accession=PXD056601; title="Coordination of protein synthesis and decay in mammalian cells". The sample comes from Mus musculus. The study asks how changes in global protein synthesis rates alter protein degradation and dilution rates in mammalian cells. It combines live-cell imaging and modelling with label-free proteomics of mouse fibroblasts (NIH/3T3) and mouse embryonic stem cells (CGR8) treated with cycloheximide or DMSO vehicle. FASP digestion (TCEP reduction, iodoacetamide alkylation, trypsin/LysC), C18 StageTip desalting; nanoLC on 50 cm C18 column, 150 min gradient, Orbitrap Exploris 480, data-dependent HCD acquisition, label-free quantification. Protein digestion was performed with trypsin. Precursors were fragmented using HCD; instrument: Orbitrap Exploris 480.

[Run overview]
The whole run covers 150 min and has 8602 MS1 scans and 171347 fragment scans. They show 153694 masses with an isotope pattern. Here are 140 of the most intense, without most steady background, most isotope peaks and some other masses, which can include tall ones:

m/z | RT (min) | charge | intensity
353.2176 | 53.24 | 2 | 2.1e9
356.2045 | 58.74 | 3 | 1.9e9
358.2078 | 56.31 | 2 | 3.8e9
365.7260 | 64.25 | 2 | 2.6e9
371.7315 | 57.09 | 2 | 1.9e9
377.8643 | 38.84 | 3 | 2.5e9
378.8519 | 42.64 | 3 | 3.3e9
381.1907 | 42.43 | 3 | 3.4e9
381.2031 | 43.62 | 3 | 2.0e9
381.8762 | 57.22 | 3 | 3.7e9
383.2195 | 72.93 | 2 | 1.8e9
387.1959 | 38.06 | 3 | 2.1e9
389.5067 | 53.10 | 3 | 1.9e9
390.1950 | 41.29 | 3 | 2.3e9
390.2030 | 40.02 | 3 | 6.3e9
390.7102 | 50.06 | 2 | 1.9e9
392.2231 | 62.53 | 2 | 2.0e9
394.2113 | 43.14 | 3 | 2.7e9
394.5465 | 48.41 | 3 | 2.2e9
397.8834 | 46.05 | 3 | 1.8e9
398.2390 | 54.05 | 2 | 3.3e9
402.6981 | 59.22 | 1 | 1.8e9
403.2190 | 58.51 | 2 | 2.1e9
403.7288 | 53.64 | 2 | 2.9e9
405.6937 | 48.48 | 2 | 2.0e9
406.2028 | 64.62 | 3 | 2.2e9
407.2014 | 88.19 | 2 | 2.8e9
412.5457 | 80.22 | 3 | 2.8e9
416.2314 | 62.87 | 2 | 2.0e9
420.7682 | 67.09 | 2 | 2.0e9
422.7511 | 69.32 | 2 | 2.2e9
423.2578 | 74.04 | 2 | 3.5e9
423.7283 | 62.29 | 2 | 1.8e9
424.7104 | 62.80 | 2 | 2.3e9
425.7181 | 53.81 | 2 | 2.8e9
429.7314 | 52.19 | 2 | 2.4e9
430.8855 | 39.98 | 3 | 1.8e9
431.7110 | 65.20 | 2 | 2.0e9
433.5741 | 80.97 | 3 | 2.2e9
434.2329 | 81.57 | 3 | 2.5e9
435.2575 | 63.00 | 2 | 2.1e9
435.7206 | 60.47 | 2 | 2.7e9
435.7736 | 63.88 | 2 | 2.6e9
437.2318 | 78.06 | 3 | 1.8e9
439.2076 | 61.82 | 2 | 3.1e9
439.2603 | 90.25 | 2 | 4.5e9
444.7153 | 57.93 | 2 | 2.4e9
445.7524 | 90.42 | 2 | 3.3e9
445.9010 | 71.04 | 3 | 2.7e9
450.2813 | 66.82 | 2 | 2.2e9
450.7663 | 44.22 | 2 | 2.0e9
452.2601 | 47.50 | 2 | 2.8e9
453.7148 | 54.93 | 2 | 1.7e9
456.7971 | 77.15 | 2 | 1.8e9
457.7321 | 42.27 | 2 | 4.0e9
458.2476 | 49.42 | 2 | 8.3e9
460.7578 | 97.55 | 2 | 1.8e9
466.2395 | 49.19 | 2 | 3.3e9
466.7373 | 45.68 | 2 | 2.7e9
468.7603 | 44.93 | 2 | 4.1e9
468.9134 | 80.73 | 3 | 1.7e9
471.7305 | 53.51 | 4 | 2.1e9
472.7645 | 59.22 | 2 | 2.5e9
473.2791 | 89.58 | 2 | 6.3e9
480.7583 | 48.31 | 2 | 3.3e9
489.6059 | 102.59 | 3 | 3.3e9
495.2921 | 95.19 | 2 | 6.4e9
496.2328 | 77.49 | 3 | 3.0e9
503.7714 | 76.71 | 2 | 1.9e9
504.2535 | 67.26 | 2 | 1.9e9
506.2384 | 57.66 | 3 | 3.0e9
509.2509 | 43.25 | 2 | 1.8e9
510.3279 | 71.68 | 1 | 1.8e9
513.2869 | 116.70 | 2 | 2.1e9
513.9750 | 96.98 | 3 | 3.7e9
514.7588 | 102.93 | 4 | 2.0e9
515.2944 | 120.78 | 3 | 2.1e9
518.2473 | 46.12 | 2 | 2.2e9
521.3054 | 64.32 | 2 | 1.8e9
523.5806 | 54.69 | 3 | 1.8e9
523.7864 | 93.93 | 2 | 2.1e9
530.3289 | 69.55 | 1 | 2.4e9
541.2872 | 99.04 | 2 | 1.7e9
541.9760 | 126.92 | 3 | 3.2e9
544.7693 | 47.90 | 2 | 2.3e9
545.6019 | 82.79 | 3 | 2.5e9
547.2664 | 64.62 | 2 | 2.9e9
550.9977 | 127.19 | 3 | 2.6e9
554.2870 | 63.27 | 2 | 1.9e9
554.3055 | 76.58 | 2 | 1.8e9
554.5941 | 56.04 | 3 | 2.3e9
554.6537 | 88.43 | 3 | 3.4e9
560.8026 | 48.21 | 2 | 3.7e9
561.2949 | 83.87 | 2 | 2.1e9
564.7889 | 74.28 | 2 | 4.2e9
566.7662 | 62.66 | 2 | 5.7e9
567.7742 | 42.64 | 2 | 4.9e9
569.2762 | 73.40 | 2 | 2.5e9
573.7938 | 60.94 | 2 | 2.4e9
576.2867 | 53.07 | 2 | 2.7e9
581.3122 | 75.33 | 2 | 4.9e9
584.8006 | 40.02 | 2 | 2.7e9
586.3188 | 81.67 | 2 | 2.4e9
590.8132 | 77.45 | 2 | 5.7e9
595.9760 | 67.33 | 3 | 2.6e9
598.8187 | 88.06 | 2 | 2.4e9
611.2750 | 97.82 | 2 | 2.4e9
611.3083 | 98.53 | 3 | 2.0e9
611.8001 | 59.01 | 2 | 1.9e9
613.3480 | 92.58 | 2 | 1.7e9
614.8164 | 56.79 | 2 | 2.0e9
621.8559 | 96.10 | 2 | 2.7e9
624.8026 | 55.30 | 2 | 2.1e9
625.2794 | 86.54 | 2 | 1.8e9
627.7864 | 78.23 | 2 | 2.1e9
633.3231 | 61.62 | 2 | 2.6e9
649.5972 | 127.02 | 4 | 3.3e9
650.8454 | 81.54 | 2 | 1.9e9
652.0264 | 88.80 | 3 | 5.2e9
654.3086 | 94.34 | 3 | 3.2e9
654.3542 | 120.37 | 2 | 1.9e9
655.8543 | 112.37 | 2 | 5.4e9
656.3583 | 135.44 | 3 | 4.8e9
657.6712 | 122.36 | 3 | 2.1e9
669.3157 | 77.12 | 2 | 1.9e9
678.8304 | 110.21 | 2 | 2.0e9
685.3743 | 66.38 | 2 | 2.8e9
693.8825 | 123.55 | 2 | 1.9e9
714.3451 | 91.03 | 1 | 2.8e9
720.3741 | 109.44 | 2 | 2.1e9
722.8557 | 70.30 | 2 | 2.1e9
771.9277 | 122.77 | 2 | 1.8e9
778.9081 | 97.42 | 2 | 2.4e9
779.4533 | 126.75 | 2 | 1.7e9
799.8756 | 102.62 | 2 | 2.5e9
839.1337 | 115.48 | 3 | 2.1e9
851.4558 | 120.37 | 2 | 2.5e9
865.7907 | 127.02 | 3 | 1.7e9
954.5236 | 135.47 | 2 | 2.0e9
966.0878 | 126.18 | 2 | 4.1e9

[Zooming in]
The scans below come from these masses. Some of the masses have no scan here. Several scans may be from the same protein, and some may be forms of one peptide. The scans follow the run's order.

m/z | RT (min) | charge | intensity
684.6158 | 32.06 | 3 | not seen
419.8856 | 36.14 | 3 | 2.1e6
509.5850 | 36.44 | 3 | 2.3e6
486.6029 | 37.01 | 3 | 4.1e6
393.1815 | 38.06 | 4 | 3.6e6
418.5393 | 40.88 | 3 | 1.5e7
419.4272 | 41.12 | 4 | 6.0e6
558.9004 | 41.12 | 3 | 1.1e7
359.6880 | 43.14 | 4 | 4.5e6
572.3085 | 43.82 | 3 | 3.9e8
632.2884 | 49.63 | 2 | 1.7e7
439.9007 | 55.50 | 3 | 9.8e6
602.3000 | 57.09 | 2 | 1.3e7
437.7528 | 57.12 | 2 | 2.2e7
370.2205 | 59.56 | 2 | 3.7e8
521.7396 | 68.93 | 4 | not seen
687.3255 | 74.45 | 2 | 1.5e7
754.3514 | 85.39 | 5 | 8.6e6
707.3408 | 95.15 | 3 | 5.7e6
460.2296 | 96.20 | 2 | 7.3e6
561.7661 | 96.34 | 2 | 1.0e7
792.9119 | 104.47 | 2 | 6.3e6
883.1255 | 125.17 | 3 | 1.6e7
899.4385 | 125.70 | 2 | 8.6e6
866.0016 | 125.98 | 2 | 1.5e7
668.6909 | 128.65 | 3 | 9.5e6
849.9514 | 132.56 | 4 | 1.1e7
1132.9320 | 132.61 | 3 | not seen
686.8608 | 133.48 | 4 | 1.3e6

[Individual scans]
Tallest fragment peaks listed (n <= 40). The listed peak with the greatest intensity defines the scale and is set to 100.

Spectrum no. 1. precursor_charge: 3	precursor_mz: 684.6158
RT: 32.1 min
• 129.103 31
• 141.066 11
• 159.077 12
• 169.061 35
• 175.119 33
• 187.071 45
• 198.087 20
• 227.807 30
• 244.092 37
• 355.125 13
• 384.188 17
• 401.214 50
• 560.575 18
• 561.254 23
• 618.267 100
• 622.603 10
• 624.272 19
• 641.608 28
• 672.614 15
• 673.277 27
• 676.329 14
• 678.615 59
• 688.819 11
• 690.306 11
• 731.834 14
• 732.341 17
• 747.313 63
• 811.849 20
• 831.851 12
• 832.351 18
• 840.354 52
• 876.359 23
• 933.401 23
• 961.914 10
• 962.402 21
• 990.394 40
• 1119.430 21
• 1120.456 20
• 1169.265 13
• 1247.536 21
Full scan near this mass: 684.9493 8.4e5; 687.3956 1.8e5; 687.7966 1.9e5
First choice: EGGEGC(+57.02)SKKENEEGC(+57.02)PER - high, 99%
Source protein: 17S U2 SnRNP complex component HTATSF1 (Htatsf1, Q8BGC0)
Ions assigned:
- 618.27: y5
- 747.31: y6
- 678.62: prec-18^3
- 840.35: y14^2
- 401.21: y3
- 187.07: b2
- 990.39: y8
- 244.09: b3
- 169.06: b2-18
- 175.12: y1
- 641.61: y17^3
- 933.40: b9
- 561.25: y4
- 876.36: y7
- 1247.54: y10
- 1119.43: y9
- 811.85: y13^2
- 624.27: y10^2
- 832.35: y14-17^2 iso1
- 732.34: y12^2 iso1
- 384.19: y3-17
- 731.83: y12^2
- 355.13: b4-18
- 831.85: y14-17^2
- 159.08: a2
- 961.91: y17^2

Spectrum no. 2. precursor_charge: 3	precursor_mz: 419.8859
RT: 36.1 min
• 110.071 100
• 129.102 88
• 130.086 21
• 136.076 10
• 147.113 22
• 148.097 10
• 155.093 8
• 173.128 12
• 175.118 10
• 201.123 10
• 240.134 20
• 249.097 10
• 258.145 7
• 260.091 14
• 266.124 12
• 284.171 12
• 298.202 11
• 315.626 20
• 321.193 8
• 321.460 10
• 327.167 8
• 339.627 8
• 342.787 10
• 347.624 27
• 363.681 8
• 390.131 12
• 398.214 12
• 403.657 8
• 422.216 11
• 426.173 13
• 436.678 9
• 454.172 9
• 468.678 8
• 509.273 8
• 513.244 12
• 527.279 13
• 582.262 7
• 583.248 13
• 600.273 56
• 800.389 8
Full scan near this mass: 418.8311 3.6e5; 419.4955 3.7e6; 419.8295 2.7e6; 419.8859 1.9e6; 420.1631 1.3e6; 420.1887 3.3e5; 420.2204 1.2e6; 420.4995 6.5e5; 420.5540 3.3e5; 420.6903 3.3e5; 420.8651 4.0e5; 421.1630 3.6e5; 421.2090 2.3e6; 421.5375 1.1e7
First choice: EKVTSLSDNHK - high, 99%
Source protein: m-AAA protease-interacting protein 1, mitochondrial (Maip1, Q8BHE8)
Ions assigned:
- 110.07: imm H
- 129.10: y1-18
- 600.27: y5
- 147.11: y1
- 130.09: y1-17
- 240.13: b2-18
- 527.28: b5-18
- 583.25: y5-17
- 284.17: y2
- 173.13: internal VT-28
- 398.21: y3
- 513.24: y4
- 201.12: internal VT
- 800.39: y7
- 582.26: y5-18
- 258.15: b2

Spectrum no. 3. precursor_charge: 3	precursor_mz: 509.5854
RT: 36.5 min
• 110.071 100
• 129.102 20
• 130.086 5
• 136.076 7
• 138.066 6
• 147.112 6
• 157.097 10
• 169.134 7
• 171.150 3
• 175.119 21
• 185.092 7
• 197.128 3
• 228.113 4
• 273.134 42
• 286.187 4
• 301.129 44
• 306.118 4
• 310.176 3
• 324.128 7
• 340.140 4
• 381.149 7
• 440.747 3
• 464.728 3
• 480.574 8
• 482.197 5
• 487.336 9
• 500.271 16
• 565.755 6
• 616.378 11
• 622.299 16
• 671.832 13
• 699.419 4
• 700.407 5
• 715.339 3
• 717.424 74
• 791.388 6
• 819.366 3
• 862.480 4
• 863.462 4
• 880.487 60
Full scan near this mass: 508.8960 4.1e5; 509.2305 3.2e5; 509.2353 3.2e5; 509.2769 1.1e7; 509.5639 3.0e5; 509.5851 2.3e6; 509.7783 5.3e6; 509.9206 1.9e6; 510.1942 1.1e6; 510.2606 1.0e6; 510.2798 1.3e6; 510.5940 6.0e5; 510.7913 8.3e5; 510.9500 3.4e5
First choice: SPVLDSHGDKSQEK - high, 99%
Source protein: Protein prune homolog 2 (Prune2, Q52KR3)
Ions assigned:
- 110.07: imm H
- 129.10: y1-18
- 622.30: y11^2
- 671.83: y12^2
- 157.10: a2
- 480.57: y13^3
- 185.09: b2
- 147.11: y1
- 791.39: y7
- 565.76: y10^2
- 130.09: y1-17
- 310.18: y5^2
- 464.73: y8^2
Probably co-isolated: HYTEAIKR (2+, m/z 509.28): y1 175.12, b2 301.13, y4 487.34, y5 616.38, b6 715.34, y6 717.42, y7 880.49

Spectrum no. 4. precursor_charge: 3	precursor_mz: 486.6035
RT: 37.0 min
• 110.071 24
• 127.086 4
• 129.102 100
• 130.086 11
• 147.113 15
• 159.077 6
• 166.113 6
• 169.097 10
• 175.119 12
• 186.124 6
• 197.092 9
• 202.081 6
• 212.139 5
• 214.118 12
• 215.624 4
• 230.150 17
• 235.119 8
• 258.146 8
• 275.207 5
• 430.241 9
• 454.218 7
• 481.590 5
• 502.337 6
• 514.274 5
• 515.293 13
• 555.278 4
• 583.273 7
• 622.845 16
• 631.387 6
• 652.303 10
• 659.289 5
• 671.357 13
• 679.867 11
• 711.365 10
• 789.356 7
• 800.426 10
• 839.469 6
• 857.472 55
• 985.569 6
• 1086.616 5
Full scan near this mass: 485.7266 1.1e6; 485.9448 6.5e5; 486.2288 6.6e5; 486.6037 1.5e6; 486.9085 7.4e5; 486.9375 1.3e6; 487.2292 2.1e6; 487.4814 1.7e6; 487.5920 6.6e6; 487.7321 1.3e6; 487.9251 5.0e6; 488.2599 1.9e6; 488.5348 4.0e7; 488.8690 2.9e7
First choice: VNSATKPEEGGLKK - high, 99%
Source protein: DDB1- and CUL4-associated factor 1 (Dcaf1, Q80TR8)
Ions assigned:
- 129.10: y1-18
- 857.47: y8
- 622.85: y12^2
- 147.11: y1
- 671.36: y13-17^2
- 214.12: b2
- 679.87: y13^2
- 130.09: y1-17
- 197.09: b2-17
- 583.27: internal PEEGGL
- 502.34: y5
- 985.57: y9
- 839.47: y8-18
- 186.12: a2
- 1086.62: y10
- 275.21: y2

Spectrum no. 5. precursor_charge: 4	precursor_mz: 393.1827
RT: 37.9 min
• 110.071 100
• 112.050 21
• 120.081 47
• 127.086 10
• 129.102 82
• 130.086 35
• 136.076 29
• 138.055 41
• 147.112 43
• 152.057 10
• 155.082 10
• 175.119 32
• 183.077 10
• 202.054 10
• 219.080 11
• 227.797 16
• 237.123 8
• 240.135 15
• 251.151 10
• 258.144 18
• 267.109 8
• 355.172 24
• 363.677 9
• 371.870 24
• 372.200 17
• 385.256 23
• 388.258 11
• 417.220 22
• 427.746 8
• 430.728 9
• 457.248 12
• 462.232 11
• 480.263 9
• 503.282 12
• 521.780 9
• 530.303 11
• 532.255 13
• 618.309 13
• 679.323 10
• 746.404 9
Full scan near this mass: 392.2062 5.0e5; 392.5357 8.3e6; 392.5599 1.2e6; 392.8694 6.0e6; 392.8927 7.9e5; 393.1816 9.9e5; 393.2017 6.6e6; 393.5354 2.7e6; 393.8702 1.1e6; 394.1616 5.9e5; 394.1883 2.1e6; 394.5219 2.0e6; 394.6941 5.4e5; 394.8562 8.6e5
First choice: unassigned

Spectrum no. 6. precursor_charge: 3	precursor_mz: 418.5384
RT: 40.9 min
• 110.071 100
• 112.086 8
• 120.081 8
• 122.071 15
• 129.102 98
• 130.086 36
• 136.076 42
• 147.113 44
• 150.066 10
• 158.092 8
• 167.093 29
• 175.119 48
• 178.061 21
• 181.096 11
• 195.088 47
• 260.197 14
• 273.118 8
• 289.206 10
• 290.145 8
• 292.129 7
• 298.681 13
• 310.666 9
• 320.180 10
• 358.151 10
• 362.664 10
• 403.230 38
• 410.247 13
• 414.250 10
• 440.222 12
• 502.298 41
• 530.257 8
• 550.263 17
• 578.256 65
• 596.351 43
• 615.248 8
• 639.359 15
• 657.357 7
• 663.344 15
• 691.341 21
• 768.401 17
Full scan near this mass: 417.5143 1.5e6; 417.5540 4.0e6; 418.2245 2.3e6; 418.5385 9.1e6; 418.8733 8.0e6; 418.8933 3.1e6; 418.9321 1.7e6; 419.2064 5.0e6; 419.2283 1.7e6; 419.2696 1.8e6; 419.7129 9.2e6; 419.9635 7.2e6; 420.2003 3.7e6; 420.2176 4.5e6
First choice: GHYQEHVIDR - high, 99%
Source protein: Scaffold attachment factor B2 (Safb2, Q80YR5)
Ions assigned:
- 110.07: imm H
- 175.12: y1
- 195.09: b2
- 136.08: imm Y
- 502.30: y4
- 403.23: y3
- 167.09: a2
- 768.40: y6
- 639.36: y5
- 440.22: y7-17^2
- 320.18: y5^2
- 358.15: b3
- 290.15: y2
- 615.25: b5
- 112.09: imm R-17
- 273.12: y2-17
- 158.09: y1-17
- 292.13: internal YQ

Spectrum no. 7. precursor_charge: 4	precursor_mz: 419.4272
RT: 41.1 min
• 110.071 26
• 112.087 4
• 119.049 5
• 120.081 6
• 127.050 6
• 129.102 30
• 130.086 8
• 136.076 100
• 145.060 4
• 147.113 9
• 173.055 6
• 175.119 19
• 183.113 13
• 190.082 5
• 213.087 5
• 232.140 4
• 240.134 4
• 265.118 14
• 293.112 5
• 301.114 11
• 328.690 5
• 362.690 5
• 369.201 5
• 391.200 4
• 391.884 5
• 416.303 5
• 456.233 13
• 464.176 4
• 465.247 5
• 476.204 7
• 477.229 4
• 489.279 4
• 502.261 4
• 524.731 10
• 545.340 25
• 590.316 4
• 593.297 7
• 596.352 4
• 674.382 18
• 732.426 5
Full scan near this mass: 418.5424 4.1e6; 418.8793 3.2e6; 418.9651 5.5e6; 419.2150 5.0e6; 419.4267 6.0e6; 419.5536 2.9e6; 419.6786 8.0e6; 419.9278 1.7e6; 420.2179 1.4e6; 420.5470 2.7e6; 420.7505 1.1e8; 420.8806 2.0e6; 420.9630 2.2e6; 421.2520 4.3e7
First choice: DGQYYPDDQHSHGR - high, 99%
Source protein: Scaffold attachment factor B2 (Safb2, Q80YR5)
Ions assigned:
- 136.08: imm Y
- 110.07: imm H
- 175.12: y1
- 456.23: y4
- 301.11: b3
- 524.73: y9^2
- 476.20: y8^2
- 173.06: b2
- 369.20: y3
- 213.09: internal PD
- 112.09: imm R-17
- 232.14: y2
- 464.18: b4
- 145.06: a2

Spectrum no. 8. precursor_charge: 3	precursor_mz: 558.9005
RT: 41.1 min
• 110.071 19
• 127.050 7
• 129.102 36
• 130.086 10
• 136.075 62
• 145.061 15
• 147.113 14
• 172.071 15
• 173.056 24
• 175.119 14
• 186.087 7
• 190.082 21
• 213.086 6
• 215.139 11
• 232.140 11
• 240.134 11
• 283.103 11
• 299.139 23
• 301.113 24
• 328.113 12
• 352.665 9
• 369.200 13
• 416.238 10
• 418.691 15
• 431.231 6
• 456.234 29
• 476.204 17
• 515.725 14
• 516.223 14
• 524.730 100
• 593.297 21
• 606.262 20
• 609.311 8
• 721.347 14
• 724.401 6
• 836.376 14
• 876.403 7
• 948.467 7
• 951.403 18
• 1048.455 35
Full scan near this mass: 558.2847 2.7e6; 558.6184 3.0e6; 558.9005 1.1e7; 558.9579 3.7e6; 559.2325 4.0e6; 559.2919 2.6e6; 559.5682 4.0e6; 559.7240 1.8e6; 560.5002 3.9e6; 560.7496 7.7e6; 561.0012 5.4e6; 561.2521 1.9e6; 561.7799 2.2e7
The same neutral mass as scan 7, at another charge and at about the same time. The peaks in common include scan 7's b2, b3, y1, y2, y3, y4, y8^2 and y9^2.
First choice: DGQYYPDDQHSHGR - high, 99%
Source protein: Scaffold attachment factor B2 (Safb2, Q80YR5)
Ions assigned:
- 524.73: y9^2
- 136.08: imm Y
- 1048.46: y9
- 456.23: y4
- 301.11: b3
- 173.06: b2
- 606.26: y10^2
- 110.07: imm H
- 951.40: y8
- 476.20: y8^2
- 418.69: y7^2
- 145.06: a2
- 721.35: y6
- 175.12: y1
- 516.22: y9-17^2
- 515.73: y9-18^2
- 836.38: y7
- 369.20: y3
- 328.11: internal PDD
- 232.14: y2
- 283.10: b3-18
- 352.67: y6-17^2
- 186.09: internal GQ
- 213.09: internal PD

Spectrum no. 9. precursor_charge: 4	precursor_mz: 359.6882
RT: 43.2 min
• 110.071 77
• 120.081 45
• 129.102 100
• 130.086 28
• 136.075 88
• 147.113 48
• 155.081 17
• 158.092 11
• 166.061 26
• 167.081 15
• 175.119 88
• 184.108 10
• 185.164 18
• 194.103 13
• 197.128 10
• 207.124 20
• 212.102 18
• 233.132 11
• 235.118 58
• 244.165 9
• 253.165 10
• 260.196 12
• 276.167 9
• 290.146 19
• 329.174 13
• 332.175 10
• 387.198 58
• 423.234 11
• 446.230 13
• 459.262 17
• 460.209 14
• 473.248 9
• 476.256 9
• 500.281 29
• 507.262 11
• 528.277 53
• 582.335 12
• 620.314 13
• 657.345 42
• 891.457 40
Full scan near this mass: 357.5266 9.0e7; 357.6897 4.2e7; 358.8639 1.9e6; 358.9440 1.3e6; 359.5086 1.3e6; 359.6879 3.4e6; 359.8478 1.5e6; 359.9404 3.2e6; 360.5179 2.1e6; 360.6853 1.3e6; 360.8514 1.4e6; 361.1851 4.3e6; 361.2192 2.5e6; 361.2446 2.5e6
First choice: VPNPHPHPHFTR - high, 99%
Source protein: Scaffold attachment factor B2 (Safb2, Q80YR5)
Ions assigned:
- 175.12: y1
- 110.07: imm H
- 120.08: imm F
- 657.35: y5
- 891.46: y7
- 620.31: y10^2
- 329.17: y5^2
- 446.23: y7^2
- 158.09: y1-17
- 423.23: y3
- 507.26: b9^2
- 197.13: b2
- 276.17: y2

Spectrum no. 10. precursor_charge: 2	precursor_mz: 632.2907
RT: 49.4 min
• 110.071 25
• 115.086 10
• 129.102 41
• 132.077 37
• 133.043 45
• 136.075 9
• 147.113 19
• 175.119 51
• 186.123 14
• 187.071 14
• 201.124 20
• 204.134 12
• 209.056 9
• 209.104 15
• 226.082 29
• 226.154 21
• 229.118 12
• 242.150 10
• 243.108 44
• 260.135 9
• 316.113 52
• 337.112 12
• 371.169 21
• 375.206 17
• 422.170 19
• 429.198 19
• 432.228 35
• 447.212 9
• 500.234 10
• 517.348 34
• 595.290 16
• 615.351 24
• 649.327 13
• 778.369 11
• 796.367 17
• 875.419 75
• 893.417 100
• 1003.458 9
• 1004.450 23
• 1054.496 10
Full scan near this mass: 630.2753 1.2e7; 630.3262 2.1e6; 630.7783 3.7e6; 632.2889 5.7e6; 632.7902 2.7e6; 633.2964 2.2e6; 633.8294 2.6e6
First choice: DLC(+57.02)PESQTGTR - fairly high, 90%
Source protein: Protein prune homolog 2 (Prune2, Q52KR3)
Ions assigned:
- 875.42: y8
- 175.12: y1
- 133.04: imm C(cam)
- 201.12: a2
- 649.33: y6
- 229.12: b2
- 778.37: y7

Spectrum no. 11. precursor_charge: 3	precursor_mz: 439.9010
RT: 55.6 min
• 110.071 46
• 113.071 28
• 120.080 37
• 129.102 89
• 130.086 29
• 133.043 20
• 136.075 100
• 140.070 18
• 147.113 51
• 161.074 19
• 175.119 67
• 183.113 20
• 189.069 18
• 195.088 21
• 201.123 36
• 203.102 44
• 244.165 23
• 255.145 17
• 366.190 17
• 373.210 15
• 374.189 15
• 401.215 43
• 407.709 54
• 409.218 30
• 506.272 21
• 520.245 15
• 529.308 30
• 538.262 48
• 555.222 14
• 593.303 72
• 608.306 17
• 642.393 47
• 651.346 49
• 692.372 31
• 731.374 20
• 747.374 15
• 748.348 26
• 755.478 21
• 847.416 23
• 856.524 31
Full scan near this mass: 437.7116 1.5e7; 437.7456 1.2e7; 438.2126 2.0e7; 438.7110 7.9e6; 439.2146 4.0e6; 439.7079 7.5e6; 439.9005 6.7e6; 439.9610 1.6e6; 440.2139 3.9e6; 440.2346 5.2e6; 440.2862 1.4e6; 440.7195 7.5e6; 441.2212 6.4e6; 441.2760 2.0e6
First choice: TEAC(+57.02)TILKPER - high, 99%
Source protein: Protein prune homolog 2 (Prune2, Q52KR3)
Ions assigned:
- 175.12: y1
- 642.39: y5
- 203.10: a2
- 401.22: y3
- 856.52: y7
- 529.31: y4
- 755.48: y6
- 133.04: imm C(cam)

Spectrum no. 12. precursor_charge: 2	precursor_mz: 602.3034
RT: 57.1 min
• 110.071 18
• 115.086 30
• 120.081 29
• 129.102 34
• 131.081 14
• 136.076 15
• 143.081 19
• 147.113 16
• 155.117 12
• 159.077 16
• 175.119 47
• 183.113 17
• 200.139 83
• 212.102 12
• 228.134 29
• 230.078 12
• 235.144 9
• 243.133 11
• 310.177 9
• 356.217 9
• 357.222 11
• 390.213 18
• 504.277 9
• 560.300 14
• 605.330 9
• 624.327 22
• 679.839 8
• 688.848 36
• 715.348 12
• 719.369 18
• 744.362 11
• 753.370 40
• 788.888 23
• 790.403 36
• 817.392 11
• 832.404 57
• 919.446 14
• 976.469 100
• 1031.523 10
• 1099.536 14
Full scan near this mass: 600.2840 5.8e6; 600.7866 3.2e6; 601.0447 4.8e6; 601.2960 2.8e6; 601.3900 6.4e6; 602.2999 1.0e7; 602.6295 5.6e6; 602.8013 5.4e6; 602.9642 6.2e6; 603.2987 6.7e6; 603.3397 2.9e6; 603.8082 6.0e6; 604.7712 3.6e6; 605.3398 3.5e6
First choice: NLGEANTTLDR - high, 99%
Source protein: Protein prune homolog 2 (Prune2, Q52KR3)
Ions assigned:
- 976.47: y9
- 200.14: a2
- 175.12: y1
- 790.40: y7
- 228.13: b2
- 719.37: y6
- 919.45: y8
- 605.33: y5
- 504.28: y4

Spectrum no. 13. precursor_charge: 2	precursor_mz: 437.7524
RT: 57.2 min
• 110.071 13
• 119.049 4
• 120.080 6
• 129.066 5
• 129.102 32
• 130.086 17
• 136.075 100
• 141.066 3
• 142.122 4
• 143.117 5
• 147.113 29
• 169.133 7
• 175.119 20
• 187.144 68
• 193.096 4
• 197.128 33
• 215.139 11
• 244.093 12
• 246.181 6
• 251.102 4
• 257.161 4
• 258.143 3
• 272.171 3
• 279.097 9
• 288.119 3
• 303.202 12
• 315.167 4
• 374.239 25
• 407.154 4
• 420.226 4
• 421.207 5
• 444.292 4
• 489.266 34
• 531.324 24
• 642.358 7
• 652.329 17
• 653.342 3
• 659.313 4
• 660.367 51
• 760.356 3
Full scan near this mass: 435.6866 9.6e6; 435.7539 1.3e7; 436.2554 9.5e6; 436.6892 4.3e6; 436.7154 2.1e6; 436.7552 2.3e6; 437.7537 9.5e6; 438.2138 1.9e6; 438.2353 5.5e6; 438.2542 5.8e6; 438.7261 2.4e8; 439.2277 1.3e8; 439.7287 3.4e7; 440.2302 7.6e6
First choice: TLESAVVR - medium, 80%; alternatively TLEDRLK - very low, 20%
Another sequence also explains some of the peaks.
Source protein: Protein prune homolog 2 (Prune2, Q52KR3), if the peptide is right
Ions assigned, assuming the first:
- 187.14: a2
- 660.37: y6
- 197.13: b2-18
- 531.32: y5
- 175.12: y1
- 215.14: b2
- 642.36: y6-18
- 257.16: y2-17
- 444.29: y4
- 288.12: internal ESA
- 258.14: internal SAV

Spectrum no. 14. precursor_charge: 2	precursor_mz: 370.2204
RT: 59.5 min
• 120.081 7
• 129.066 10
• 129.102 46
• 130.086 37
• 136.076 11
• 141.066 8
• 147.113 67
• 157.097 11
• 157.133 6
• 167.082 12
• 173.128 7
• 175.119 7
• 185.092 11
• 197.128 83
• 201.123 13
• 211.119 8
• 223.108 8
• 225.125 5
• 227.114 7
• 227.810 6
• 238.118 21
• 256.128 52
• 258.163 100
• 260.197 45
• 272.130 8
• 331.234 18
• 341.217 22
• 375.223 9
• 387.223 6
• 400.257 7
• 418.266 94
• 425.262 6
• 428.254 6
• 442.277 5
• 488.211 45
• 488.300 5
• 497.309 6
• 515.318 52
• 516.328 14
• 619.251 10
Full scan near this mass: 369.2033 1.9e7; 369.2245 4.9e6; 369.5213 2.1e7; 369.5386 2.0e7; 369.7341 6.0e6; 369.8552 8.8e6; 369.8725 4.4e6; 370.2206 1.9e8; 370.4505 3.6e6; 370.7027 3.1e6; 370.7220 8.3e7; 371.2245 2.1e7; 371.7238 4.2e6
First choice: PVPDALK - very low, 30%
Ions assigned:
- 197.13: b2
- 147.11: y1
- 129.10: y1-18
- 260.20: y2
- 130.09: y1-17
- 331.23: y3
- 428.25: y4-18

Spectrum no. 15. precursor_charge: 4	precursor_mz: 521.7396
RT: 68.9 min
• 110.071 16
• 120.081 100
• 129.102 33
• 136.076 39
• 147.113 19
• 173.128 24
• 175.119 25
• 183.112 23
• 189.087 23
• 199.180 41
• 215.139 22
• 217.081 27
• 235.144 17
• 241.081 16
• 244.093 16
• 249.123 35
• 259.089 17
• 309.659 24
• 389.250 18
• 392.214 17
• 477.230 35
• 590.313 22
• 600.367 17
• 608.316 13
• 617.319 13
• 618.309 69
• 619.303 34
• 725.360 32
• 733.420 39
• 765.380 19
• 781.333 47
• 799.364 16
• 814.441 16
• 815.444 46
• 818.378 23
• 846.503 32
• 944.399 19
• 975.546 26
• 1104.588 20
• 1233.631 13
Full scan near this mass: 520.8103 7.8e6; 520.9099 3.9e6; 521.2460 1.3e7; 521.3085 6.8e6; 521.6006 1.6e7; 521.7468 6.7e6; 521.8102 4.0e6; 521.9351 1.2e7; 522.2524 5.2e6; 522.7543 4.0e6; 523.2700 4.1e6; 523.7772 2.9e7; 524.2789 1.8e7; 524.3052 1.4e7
First choice: no peptide assigned
Seems to contain ions of: ISEEEELDTKLTR (3+, m/z 521.60): y1 175.12, y3 389.25, y6 733.42, y7 846.50, y8 975.55, y9 1104.59, y10 1233.63

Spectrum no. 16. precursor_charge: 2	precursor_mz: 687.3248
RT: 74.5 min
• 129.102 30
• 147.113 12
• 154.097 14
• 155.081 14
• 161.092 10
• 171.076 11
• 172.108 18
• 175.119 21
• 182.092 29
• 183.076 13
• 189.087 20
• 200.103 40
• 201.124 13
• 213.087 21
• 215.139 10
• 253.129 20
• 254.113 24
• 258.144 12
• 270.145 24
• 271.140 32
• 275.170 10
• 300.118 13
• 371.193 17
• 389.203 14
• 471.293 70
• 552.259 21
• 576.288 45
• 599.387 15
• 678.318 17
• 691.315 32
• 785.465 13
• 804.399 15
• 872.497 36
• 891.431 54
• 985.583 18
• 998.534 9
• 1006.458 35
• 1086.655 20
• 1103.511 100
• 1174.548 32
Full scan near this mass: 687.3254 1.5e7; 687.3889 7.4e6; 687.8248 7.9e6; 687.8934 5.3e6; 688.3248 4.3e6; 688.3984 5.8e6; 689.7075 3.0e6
First choice: QAAPDSLDTWNR - high, 99%
Source protein: Protein prune homolog 2 (Prune2, Q52KR3)
Ions assigned:
- 1103.51: y9
- 891.43: y7
- 576.29: y4
- 200.10: b2
- 1006.46: y8
- 271.14: b3
- 691.32: y5
- 1174.55: y10
- 182.09: b2-18
- 254.11: b3-17
- 175.12: y1
- 213.09: internal PD
- 552.26: y9^2
- 253.13: b3-18
- 172.11: a2
- 678.32: prec-18^2
- 804.40: y6
- 300.12: internal PDS
- 201.12: internal SL
- 183.08: b2-17
Probably co-isolated: STVTLSWKPVQK (2+, m/z 687.39): y1 147.11, b2 189.09, y2 275.17, b4 389.20, y4 471.29, y5 599.39, y6 785.47, y7 872.50, y8 985.58

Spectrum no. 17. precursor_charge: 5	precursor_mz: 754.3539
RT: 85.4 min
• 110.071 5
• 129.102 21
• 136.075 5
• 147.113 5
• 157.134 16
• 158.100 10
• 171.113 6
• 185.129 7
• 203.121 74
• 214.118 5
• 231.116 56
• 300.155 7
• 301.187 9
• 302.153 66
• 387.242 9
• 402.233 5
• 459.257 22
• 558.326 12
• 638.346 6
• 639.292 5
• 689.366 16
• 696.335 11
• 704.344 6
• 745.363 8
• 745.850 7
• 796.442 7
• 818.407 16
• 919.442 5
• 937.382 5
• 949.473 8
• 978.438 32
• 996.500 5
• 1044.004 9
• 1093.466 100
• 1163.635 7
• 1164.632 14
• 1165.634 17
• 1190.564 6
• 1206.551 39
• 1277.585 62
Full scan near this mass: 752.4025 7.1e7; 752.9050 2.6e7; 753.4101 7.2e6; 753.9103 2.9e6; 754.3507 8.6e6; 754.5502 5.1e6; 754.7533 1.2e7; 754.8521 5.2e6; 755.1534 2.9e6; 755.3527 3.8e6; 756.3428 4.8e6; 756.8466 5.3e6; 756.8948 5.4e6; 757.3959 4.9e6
First choice: EWAEHSSQLEEQQVPVWHSAVDTNMTGHEHIR - low, 60%
Source protein: Scaffold attachment factor B2 (Safb2, Q80YR5), if the peptide is right
Ions assigned:
- 1277.59: y22-17^2
- 696.34: y18^3
- 1044.00: y18^2
- 937.38: b8-18
- 110.07: imm H

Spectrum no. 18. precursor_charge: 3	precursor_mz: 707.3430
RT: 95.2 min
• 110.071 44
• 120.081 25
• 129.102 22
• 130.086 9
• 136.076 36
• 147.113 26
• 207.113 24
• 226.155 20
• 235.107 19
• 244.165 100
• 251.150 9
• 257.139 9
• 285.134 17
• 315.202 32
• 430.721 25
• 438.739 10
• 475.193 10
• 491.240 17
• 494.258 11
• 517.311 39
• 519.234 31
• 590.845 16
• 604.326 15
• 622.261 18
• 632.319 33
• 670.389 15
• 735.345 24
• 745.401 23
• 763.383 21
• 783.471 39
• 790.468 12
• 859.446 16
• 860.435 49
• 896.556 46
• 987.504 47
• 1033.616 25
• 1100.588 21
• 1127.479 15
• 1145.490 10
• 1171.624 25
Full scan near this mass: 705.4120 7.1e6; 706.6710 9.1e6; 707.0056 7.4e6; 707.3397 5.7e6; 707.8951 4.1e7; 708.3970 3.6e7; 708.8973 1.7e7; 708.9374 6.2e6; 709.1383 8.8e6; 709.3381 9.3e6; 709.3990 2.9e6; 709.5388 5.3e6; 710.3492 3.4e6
First choice: EPEHFLYGGDLPSEESALK selected as M+2 - low, 60%
Source protein: Protein prune homolog 2 (Prune2, Q52KR3), if the peptide is right
Ions assigned:
- 860.44: y8
- 110.07: imm H
- 136.08: imm Y
- 147.11: y1
- 120.08: imm F
- 430.72: y8^2
- 735.35: b6-18
- 129.10: y1-18
- 763.38: y7
- 622.26: b5-18
- 1127.48: b10-18
- 1145.49: b10
- 475.19: b4-18
- 130.09: y1-17

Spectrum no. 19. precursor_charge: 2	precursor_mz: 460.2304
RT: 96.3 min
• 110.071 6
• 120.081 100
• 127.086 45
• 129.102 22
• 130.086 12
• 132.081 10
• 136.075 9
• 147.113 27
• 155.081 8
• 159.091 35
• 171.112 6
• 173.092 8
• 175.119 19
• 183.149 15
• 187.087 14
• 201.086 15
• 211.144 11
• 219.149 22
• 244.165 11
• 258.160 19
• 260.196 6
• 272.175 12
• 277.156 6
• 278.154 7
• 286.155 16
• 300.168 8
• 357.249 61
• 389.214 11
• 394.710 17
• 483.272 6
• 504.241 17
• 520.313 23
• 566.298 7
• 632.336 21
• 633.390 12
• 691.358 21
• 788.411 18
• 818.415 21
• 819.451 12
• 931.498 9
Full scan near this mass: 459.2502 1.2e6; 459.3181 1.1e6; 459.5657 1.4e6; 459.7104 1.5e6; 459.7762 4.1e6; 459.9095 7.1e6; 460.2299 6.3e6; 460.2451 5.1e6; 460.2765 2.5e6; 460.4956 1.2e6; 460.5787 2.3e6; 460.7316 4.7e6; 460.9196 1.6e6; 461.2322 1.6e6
First choice: MPGLGWMK - high, 99%
Source protein: Protein prune homolog 2 (Prune2, Q52KR3)
Ions assigned:
- 159.09: imm W
- 147.11: y1
- 129.10: y1-18
- 691.36: y6
- 788.41: y7
- 394.71: y7^2
- 130.09: y1-17
- 278.15: y2
Probably co-isolated: FVAELWKDVDR (3+, m/z 459.91): y1 175.12, y3 389.21, y4 504.24, y5 632.34, y6 818.42, y7 931.50

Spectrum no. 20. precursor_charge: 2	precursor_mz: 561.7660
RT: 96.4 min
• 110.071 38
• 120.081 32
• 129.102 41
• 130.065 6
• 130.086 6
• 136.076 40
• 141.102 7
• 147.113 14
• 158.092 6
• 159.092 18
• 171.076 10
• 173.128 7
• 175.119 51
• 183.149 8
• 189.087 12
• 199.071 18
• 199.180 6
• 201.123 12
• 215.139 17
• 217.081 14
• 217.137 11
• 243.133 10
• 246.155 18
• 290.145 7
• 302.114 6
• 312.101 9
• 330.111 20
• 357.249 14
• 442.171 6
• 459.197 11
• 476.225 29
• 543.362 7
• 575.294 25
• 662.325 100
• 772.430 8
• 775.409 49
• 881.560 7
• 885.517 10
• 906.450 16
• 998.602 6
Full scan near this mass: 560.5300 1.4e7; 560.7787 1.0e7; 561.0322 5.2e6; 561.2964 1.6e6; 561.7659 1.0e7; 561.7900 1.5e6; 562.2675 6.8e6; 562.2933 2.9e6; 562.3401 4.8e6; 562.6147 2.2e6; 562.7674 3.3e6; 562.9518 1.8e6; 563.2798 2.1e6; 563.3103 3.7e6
First choice: ESMLSVWDR - high, 99%
Source protein: Protein prune homolog 2 (Prune2, Q52KR3)
Ions assigned:
- 662.33: y5
- 175.12: y1
- 775.41: y6
- 476.23: y3
- 575.29: y4
- 330.11: b3-18
- 159.09: imm W
- 199.07: b2-18
- 906.45: y7
- 217.08: b2
- 189.09: a2
- 201.12: internal LS
- 459.20: y3-17
- 290.15: y2
- 173.13: internal LS-28
- 158.09: y1-17
- 302.11: internal WD

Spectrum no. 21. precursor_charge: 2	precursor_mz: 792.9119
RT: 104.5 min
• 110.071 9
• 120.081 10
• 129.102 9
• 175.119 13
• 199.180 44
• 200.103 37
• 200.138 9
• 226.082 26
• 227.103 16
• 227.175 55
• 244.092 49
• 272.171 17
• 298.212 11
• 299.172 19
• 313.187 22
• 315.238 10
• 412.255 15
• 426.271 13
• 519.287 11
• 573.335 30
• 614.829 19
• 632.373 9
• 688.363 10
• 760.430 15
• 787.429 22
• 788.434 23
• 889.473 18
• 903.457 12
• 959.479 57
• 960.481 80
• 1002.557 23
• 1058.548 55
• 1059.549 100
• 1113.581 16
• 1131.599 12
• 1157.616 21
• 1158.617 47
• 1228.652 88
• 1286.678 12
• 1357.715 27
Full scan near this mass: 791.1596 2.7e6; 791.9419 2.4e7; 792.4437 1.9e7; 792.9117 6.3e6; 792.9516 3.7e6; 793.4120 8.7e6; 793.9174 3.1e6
First choice: ENIPELEQLSIGSR - high, 99%
Source protein: Protein prune homolog 2 (Prune2, Q52KR3)
Ions assigned:
- 1228.65: y11
- 244.09: b2
- 226.08: b2-18
- 1002.56: y9
- 614.83: y11^2
- 889.47: y8
- 1113.58: y10-18
- 760.43: y7
- 175.12: y1
- 1131.60: y10
- 519.29: y5
- 632.37: y6
Probably co-isolated: ILAQVVGDVDTSLPR (2+, m/z 791.94): b2 227.18, y2 272.17, b3 298.21, b4 426.27, y5 573.34, y6 688.36, y7 787.43, y9 959.48, y10 1058.55, y11 1157.62

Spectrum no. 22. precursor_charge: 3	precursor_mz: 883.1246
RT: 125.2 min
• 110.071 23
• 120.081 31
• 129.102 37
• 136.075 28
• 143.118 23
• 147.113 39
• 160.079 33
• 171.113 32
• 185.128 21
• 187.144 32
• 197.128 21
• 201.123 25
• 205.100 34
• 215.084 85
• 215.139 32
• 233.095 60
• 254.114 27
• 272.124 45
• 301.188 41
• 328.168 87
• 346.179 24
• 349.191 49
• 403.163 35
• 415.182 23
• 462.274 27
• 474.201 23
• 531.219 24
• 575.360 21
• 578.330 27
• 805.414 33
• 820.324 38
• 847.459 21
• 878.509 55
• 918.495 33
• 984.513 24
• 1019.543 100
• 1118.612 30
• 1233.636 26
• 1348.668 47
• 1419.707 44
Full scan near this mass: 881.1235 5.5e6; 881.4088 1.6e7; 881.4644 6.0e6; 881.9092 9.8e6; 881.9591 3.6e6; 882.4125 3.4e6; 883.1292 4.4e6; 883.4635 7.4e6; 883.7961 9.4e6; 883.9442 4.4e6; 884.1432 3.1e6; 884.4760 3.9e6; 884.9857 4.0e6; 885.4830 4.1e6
First choice: VAISTVNMTLEDYLLHGNITSDLK - low, 60%
Source protein: Protein prune homolog 2 (Prune2, Q52KR3), if the peptide is right
Ions assigned:
- 1419.71: b13-18
- 147.11: y1
- 129.10: y1-18
- 171.11: b2
- 136.08: imm Y
- 984.51: y9
- 110.07: imm H
- 143.12: a2
- 847.46: y8
Probably co-isolated: MTLADDVTLDDLIMAK (2+, m/z 882.94): b2 233.10, b3 346.18, y3 349.19, y4 462.27, y5 575.36, y7 805.41, y8 918.50, y9 1019.54, y10 1118.61, y11 1233.64, y12 1348.67

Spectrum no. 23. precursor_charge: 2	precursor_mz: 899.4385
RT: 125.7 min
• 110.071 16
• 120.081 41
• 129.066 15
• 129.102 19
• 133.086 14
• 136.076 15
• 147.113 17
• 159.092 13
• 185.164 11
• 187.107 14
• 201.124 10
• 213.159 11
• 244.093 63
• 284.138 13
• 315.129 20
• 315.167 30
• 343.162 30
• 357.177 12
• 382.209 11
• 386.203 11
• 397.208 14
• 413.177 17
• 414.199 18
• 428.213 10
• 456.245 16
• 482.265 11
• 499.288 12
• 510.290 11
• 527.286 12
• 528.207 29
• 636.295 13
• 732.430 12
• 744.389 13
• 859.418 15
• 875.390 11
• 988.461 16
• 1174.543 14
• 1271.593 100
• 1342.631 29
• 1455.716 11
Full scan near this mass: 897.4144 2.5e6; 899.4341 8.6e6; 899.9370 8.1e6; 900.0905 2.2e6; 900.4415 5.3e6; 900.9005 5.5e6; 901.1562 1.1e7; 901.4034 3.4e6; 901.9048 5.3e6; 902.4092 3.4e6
First choice: GADVLAPWEDSFLSYK - high, 99%
Source protein: Protein prune homolog 2 (Prune2, Q52KR3)
Ions assigned:
- 1271.59: y10
- 244.09: b3
- 120.08: imm F
- 315.17: a4
- 343.16: b4
- 528.21: internal PWED
- 1342.63: y11
- 129.10: y1-18
- 147.11: y1
- 456.25: b5
- 988.46: y8
- 136.08: imm Y
- 129.07: b2
- 859.42: y7
- 397.21: y3
- 1174.54: y9
- 636.30: y10^2
- 744.39: y6
- 284.14: internal PW
- 159.09: imm W
- 499.29: a6
- 527.29: b6
- 510.29: y4
- 185.16: internal VL-28
- 213.16: internal VL
- 1455.72: y12
- 201.12: internal LS

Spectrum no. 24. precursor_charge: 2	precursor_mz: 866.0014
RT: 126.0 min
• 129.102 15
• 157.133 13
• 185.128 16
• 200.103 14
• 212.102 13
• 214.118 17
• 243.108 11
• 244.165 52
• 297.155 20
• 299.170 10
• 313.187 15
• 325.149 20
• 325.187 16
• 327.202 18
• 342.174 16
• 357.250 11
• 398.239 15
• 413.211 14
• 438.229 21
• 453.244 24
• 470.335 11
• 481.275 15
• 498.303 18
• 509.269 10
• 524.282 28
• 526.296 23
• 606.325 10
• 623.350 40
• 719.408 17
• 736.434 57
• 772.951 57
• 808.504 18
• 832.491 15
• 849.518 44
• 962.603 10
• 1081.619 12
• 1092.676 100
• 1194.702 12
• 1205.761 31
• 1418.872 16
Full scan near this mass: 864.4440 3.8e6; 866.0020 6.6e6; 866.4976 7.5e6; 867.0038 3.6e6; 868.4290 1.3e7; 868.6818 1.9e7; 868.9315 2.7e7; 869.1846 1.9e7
First choice: VSPPGVLC(+57.02)LPVLNIPR - fairly high, 90%
Source protein: Protein prune homolog 2 (Prune2, Q52KR3)
Ions assigned:
- 772.95: y14^2
- 808.50: y7
- 1194.70: y10
- 1081.62: y9

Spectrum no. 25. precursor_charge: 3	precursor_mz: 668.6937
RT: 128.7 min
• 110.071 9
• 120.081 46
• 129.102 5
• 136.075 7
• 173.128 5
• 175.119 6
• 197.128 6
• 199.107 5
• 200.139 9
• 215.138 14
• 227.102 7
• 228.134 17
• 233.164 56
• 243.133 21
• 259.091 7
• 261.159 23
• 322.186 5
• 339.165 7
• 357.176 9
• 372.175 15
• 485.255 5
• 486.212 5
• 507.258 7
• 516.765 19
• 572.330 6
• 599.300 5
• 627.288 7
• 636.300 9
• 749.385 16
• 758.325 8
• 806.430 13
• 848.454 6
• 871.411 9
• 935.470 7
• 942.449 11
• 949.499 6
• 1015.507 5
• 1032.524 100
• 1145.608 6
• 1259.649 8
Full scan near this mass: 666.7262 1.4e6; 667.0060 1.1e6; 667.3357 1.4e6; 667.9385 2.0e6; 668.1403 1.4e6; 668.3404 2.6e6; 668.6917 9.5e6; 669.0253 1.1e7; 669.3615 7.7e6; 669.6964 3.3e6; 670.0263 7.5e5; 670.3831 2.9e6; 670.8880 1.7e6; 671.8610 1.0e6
First choice: FILEELNIPESFHIFR - high, 99%
Source protein: Protein prune homolog 2 (Prune2, Q52KR3)
Ions assigned:
- 1032.52: y8
- 233.16: a2
- 120.08: imm F
- 261.16: b2
- 243.13: internal LE
- 516.77: y8^2
- 228.13: internal LN
- 372.18: internal LEE
- 215.14: internal LE-28
- 806.43: y6
- 357.18: internal ELN
- 110.07: imm H
- 200.14: internal LN-28
- 1259.65: y10
- 935.47: y7
- 259.09: internal EE
- 339.17: internal ELN-18
- 227.10: internal PE
- 1145.61: y9
- 572.33: y4
- 175.12: y1
- 199.11: internal PE-28
- 322.19: y2
- 1015.51: y8-17

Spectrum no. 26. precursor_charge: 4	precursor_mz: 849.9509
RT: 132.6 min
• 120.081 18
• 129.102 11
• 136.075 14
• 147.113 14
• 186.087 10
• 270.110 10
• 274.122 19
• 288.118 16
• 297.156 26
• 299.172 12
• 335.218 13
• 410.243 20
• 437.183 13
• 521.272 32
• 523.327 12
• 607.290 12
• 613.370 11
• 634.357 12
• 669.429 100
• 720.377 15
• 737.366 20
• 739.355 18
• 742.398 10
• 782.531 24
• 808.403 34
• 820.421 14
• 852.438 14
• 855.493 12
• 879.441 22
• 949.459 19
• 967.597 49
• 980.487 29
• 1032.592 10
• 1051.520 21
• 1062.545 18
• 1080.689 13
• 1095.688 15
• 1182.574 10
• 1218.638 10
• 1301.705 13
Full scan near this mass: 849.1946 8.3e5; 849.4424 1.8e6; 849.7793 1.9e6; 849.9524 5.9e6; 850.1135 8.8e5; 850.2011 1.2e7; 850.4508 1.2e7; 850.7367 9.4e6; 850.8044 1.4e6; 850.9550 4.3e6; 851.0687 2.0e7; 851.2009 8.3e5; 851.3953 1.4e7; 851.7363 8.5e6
First choice: ADTVNQILHAFDDSKEYVAAQLGQLPAQLLK - low, 60%
Source protein: Scaffold attachment factor B2 (Safb2, Q80YR5), if the peptide is right
Ions assigned:
- 669.43: y6
- 967.60: y9
- 297.16: internal PAQ
- 410.24: internal QLPA
- 120.08: imm F
- 288.12: b3
- 136.08: imm Y
- 147.11: y1
- 335.22: y6^2
- 299.17: internal QLG
- 523.33: internal PAQLL
- 129.10: y1-18
- 270.11: b3-18
Probably co-isolated: LC(+57.02)YVALDFEQEMATAASSSSLEK (3+, m/z 850.73): b2 274.12, b3 437.18, b5 607.29, b6 720.38, y7 737.37, y8 808.40, y9 879.44, y10 980.49, y11 1051.52

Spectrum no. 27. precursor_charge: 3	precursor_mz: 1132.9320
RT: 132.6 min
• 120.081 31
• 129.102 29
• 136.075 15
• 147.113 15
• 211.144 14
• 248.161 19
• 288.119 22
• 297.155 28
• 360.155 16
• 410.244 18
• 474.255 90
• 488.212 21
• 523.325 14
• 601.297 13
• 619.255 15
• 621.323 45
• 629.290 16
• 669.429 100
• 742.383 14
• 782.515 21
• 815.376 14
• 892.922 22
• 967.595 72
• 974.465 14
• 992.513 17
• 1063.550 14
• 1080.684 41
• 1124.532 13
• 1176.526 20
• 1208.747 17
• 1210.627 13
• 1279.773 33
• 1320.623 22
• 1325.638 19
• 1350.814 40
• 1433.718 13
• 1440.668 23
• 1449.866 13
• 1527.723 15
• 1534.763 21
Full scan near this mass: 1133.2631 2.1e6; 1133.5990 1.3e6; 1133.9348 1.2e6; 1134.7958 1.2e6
First choice: ADTVNQILHAFDDSKEYVAAQLGQLPAQLLK - high, 99%
Source protein: Scaffold attachment factor B2 (Safb2, Q80YR5)
Ions assigned:
- 669.43: y6
- 967.60: y9
- 1080.68: y10
- 1350.81: y13
- 1279.77: y12
- 120.08: imm F
- 129.10: y1-18
- 297.16: internal PAQ
- 1440.67: b13
- 288.12: b3
- 892.92: b16^2
- 782.52: y7
- 1325.64: b12
- 410.24: internal QLPA
- 992.51: b9
- 1208.75: y11
- 629.29: b6
- 136.08: imm Y
- 147.11: y1
- 1527.72: b14
- 974.47: b17^2
- 1063.55: b10
- 211.14: internal LP
- 523.33: internal PAQLL
- 742.38: b7
- 601.30: a6
- 1210.63: b11
- 1449.87: y14

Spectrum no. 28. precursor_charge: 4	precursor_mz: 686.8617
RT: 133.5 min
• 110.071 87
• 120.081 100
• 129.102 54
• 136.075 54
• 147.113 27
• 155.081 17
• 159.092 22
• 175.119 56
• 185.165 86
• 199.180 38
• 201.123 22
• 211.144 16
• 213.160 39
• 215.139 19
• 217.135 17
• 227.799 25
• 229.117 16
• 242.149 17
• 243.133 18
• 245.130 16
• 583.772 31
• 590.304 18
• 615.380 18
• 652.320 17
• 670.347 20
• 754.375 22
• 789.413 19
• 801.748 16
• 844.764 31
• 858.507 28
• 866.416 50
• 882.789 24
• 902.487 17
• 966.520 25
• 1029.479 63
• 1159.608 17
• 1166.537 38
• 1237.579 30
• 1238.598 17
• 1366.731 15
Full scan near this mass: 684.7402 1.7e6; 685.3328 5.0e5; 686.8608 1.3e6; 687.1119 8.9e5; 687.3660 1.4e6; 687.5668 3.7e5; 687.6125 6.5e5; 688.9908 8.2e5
First choice: VLEIRPEEPIAFLAHYFENMGLR - fairly high, 90%
Source protein: Tubulin polyglutamylase complex subunit 1 (Tpgs1, Q99MS8)
Ions assigned:
- 120.08: imm F
- 110.07: imm H
- 185.17: a2
- 1029.48: y8
- 175.12: y1
- 136.08: imm Y
- 866.42: y7
- 213.16: b2
- 1166.54: y9
- 844.76: y21^3
- 583.77: y9^2
- 1237.58: y10
- 966.52: b8
- 215.14: internal LE-28
- 243.13: internal LE
- 590.30: y5
- 801.75: y20^3
- 211.14: internal PI

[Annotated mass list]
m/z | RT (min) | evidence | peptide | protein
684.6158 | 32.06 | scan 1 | EGGEGC(+57.02)SKKENEEGC(+57.02)PER | Htatsf1
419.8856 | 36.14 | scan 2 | EKVTSLSDNHK | Maip1
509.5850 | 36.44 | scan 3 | SPVLDSHGDKSQEK | Prune2
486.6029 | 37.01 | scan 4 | VNSATKPEEGGLKK | Dcaf1
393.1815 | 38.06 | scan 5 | unknown | -
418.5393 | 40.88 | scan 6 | GHYQEHVIDR | Safb2
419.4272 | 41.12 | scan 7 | DGQYYPDDQHSHGR | Safb2
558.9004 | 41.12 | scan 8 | DGQYYPDDQHSHGR | Safb2
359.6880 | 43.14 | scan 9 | VPNPHPHPHFTR | Safb2
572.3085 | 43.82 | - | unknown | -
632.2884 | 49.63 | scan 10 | DLC(+57.02)PESQTGTR | Prune2
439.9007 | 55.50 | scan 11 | TEAC(+57.02)TILKPER | Prune2
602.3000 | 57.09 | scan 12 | NLGEANTTLDR | Prune2
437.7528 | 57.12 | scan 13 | TLESAVVR (uncertain) | Prune2, if the peptide is right
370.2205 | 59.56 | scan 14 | PVPDALK (only a guess) | -
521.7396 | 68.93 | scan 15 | unknown | -
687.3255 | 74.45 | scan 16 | QAAPDSLDTWNR | Prune2
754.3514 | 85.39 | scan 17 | EWAEHSSQLEEQQVPVWHSAVDTNMTGHEHIR (uncertain) | Safb2, if the peptide is right
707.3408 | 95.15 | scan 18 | EPEHFLYGGDLPSEESALK selected as M+2 (uncertain) | Prune2, if the peptide is right
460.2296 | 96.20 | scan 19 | MPGLGWMK | Prune2
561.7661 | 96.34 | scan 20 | ESMLSVWDR | Prune2
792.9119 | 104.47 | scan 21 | ENIPELEQLSIGSR | Prune2
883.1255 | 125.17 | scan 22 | VAISTVNMTLEDYLLHGNITSDLK (uncertain) | Prune2, if the peptide is right
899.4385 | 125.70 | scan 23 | GADVLAPWEDSFLSYK | Prune2
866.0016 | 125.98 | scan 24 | VSPPGVLC(+57.02)LPVLNIPR | Prune2
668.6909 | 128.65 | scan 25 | FILEELNIPESFHIFR | Prune2
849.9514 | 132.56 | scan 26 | ADTVNQILHAFDDSKEYVAAQLGQLPAQLLK (uncertain) | Safb2, if the peptide is right
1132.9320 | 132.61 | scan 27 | ADTVNQILHAFDDSKEYVAAQLGQLPAQLLK | Safb2
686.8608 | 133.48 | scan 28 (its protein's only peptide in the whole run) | VLEIRPEEPIAFLAHYFENMGLR | Tpgs1 (rests on one peptide)

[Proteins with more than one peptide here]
- Scans 3, 10, 11, 12, 16, 19, 20, 21, 23, 24 and 25: 11 peptides of Protein prune homolog 2 (Prune2, Q52KR3). These scans cover residues 48-63, 74-89, 927-942, 1102-1113, 1430-1440, 1457-1467, 1876-1889, 1944-1952, 2235-2245, 2551-2564 and 2956-2963 of its 3084 residues. Scans 13, 18 and 22 may belong here too.
- Scans 6, 7, 8, 9 and 27: 4 peptides of Scaffold attachment factor B2 (Safb2, Q80YR5). These scans cover residues 144-174, 816-825, 837-850 and 978-989 of its 991 residues. Scans 17 and 26 may belong here too.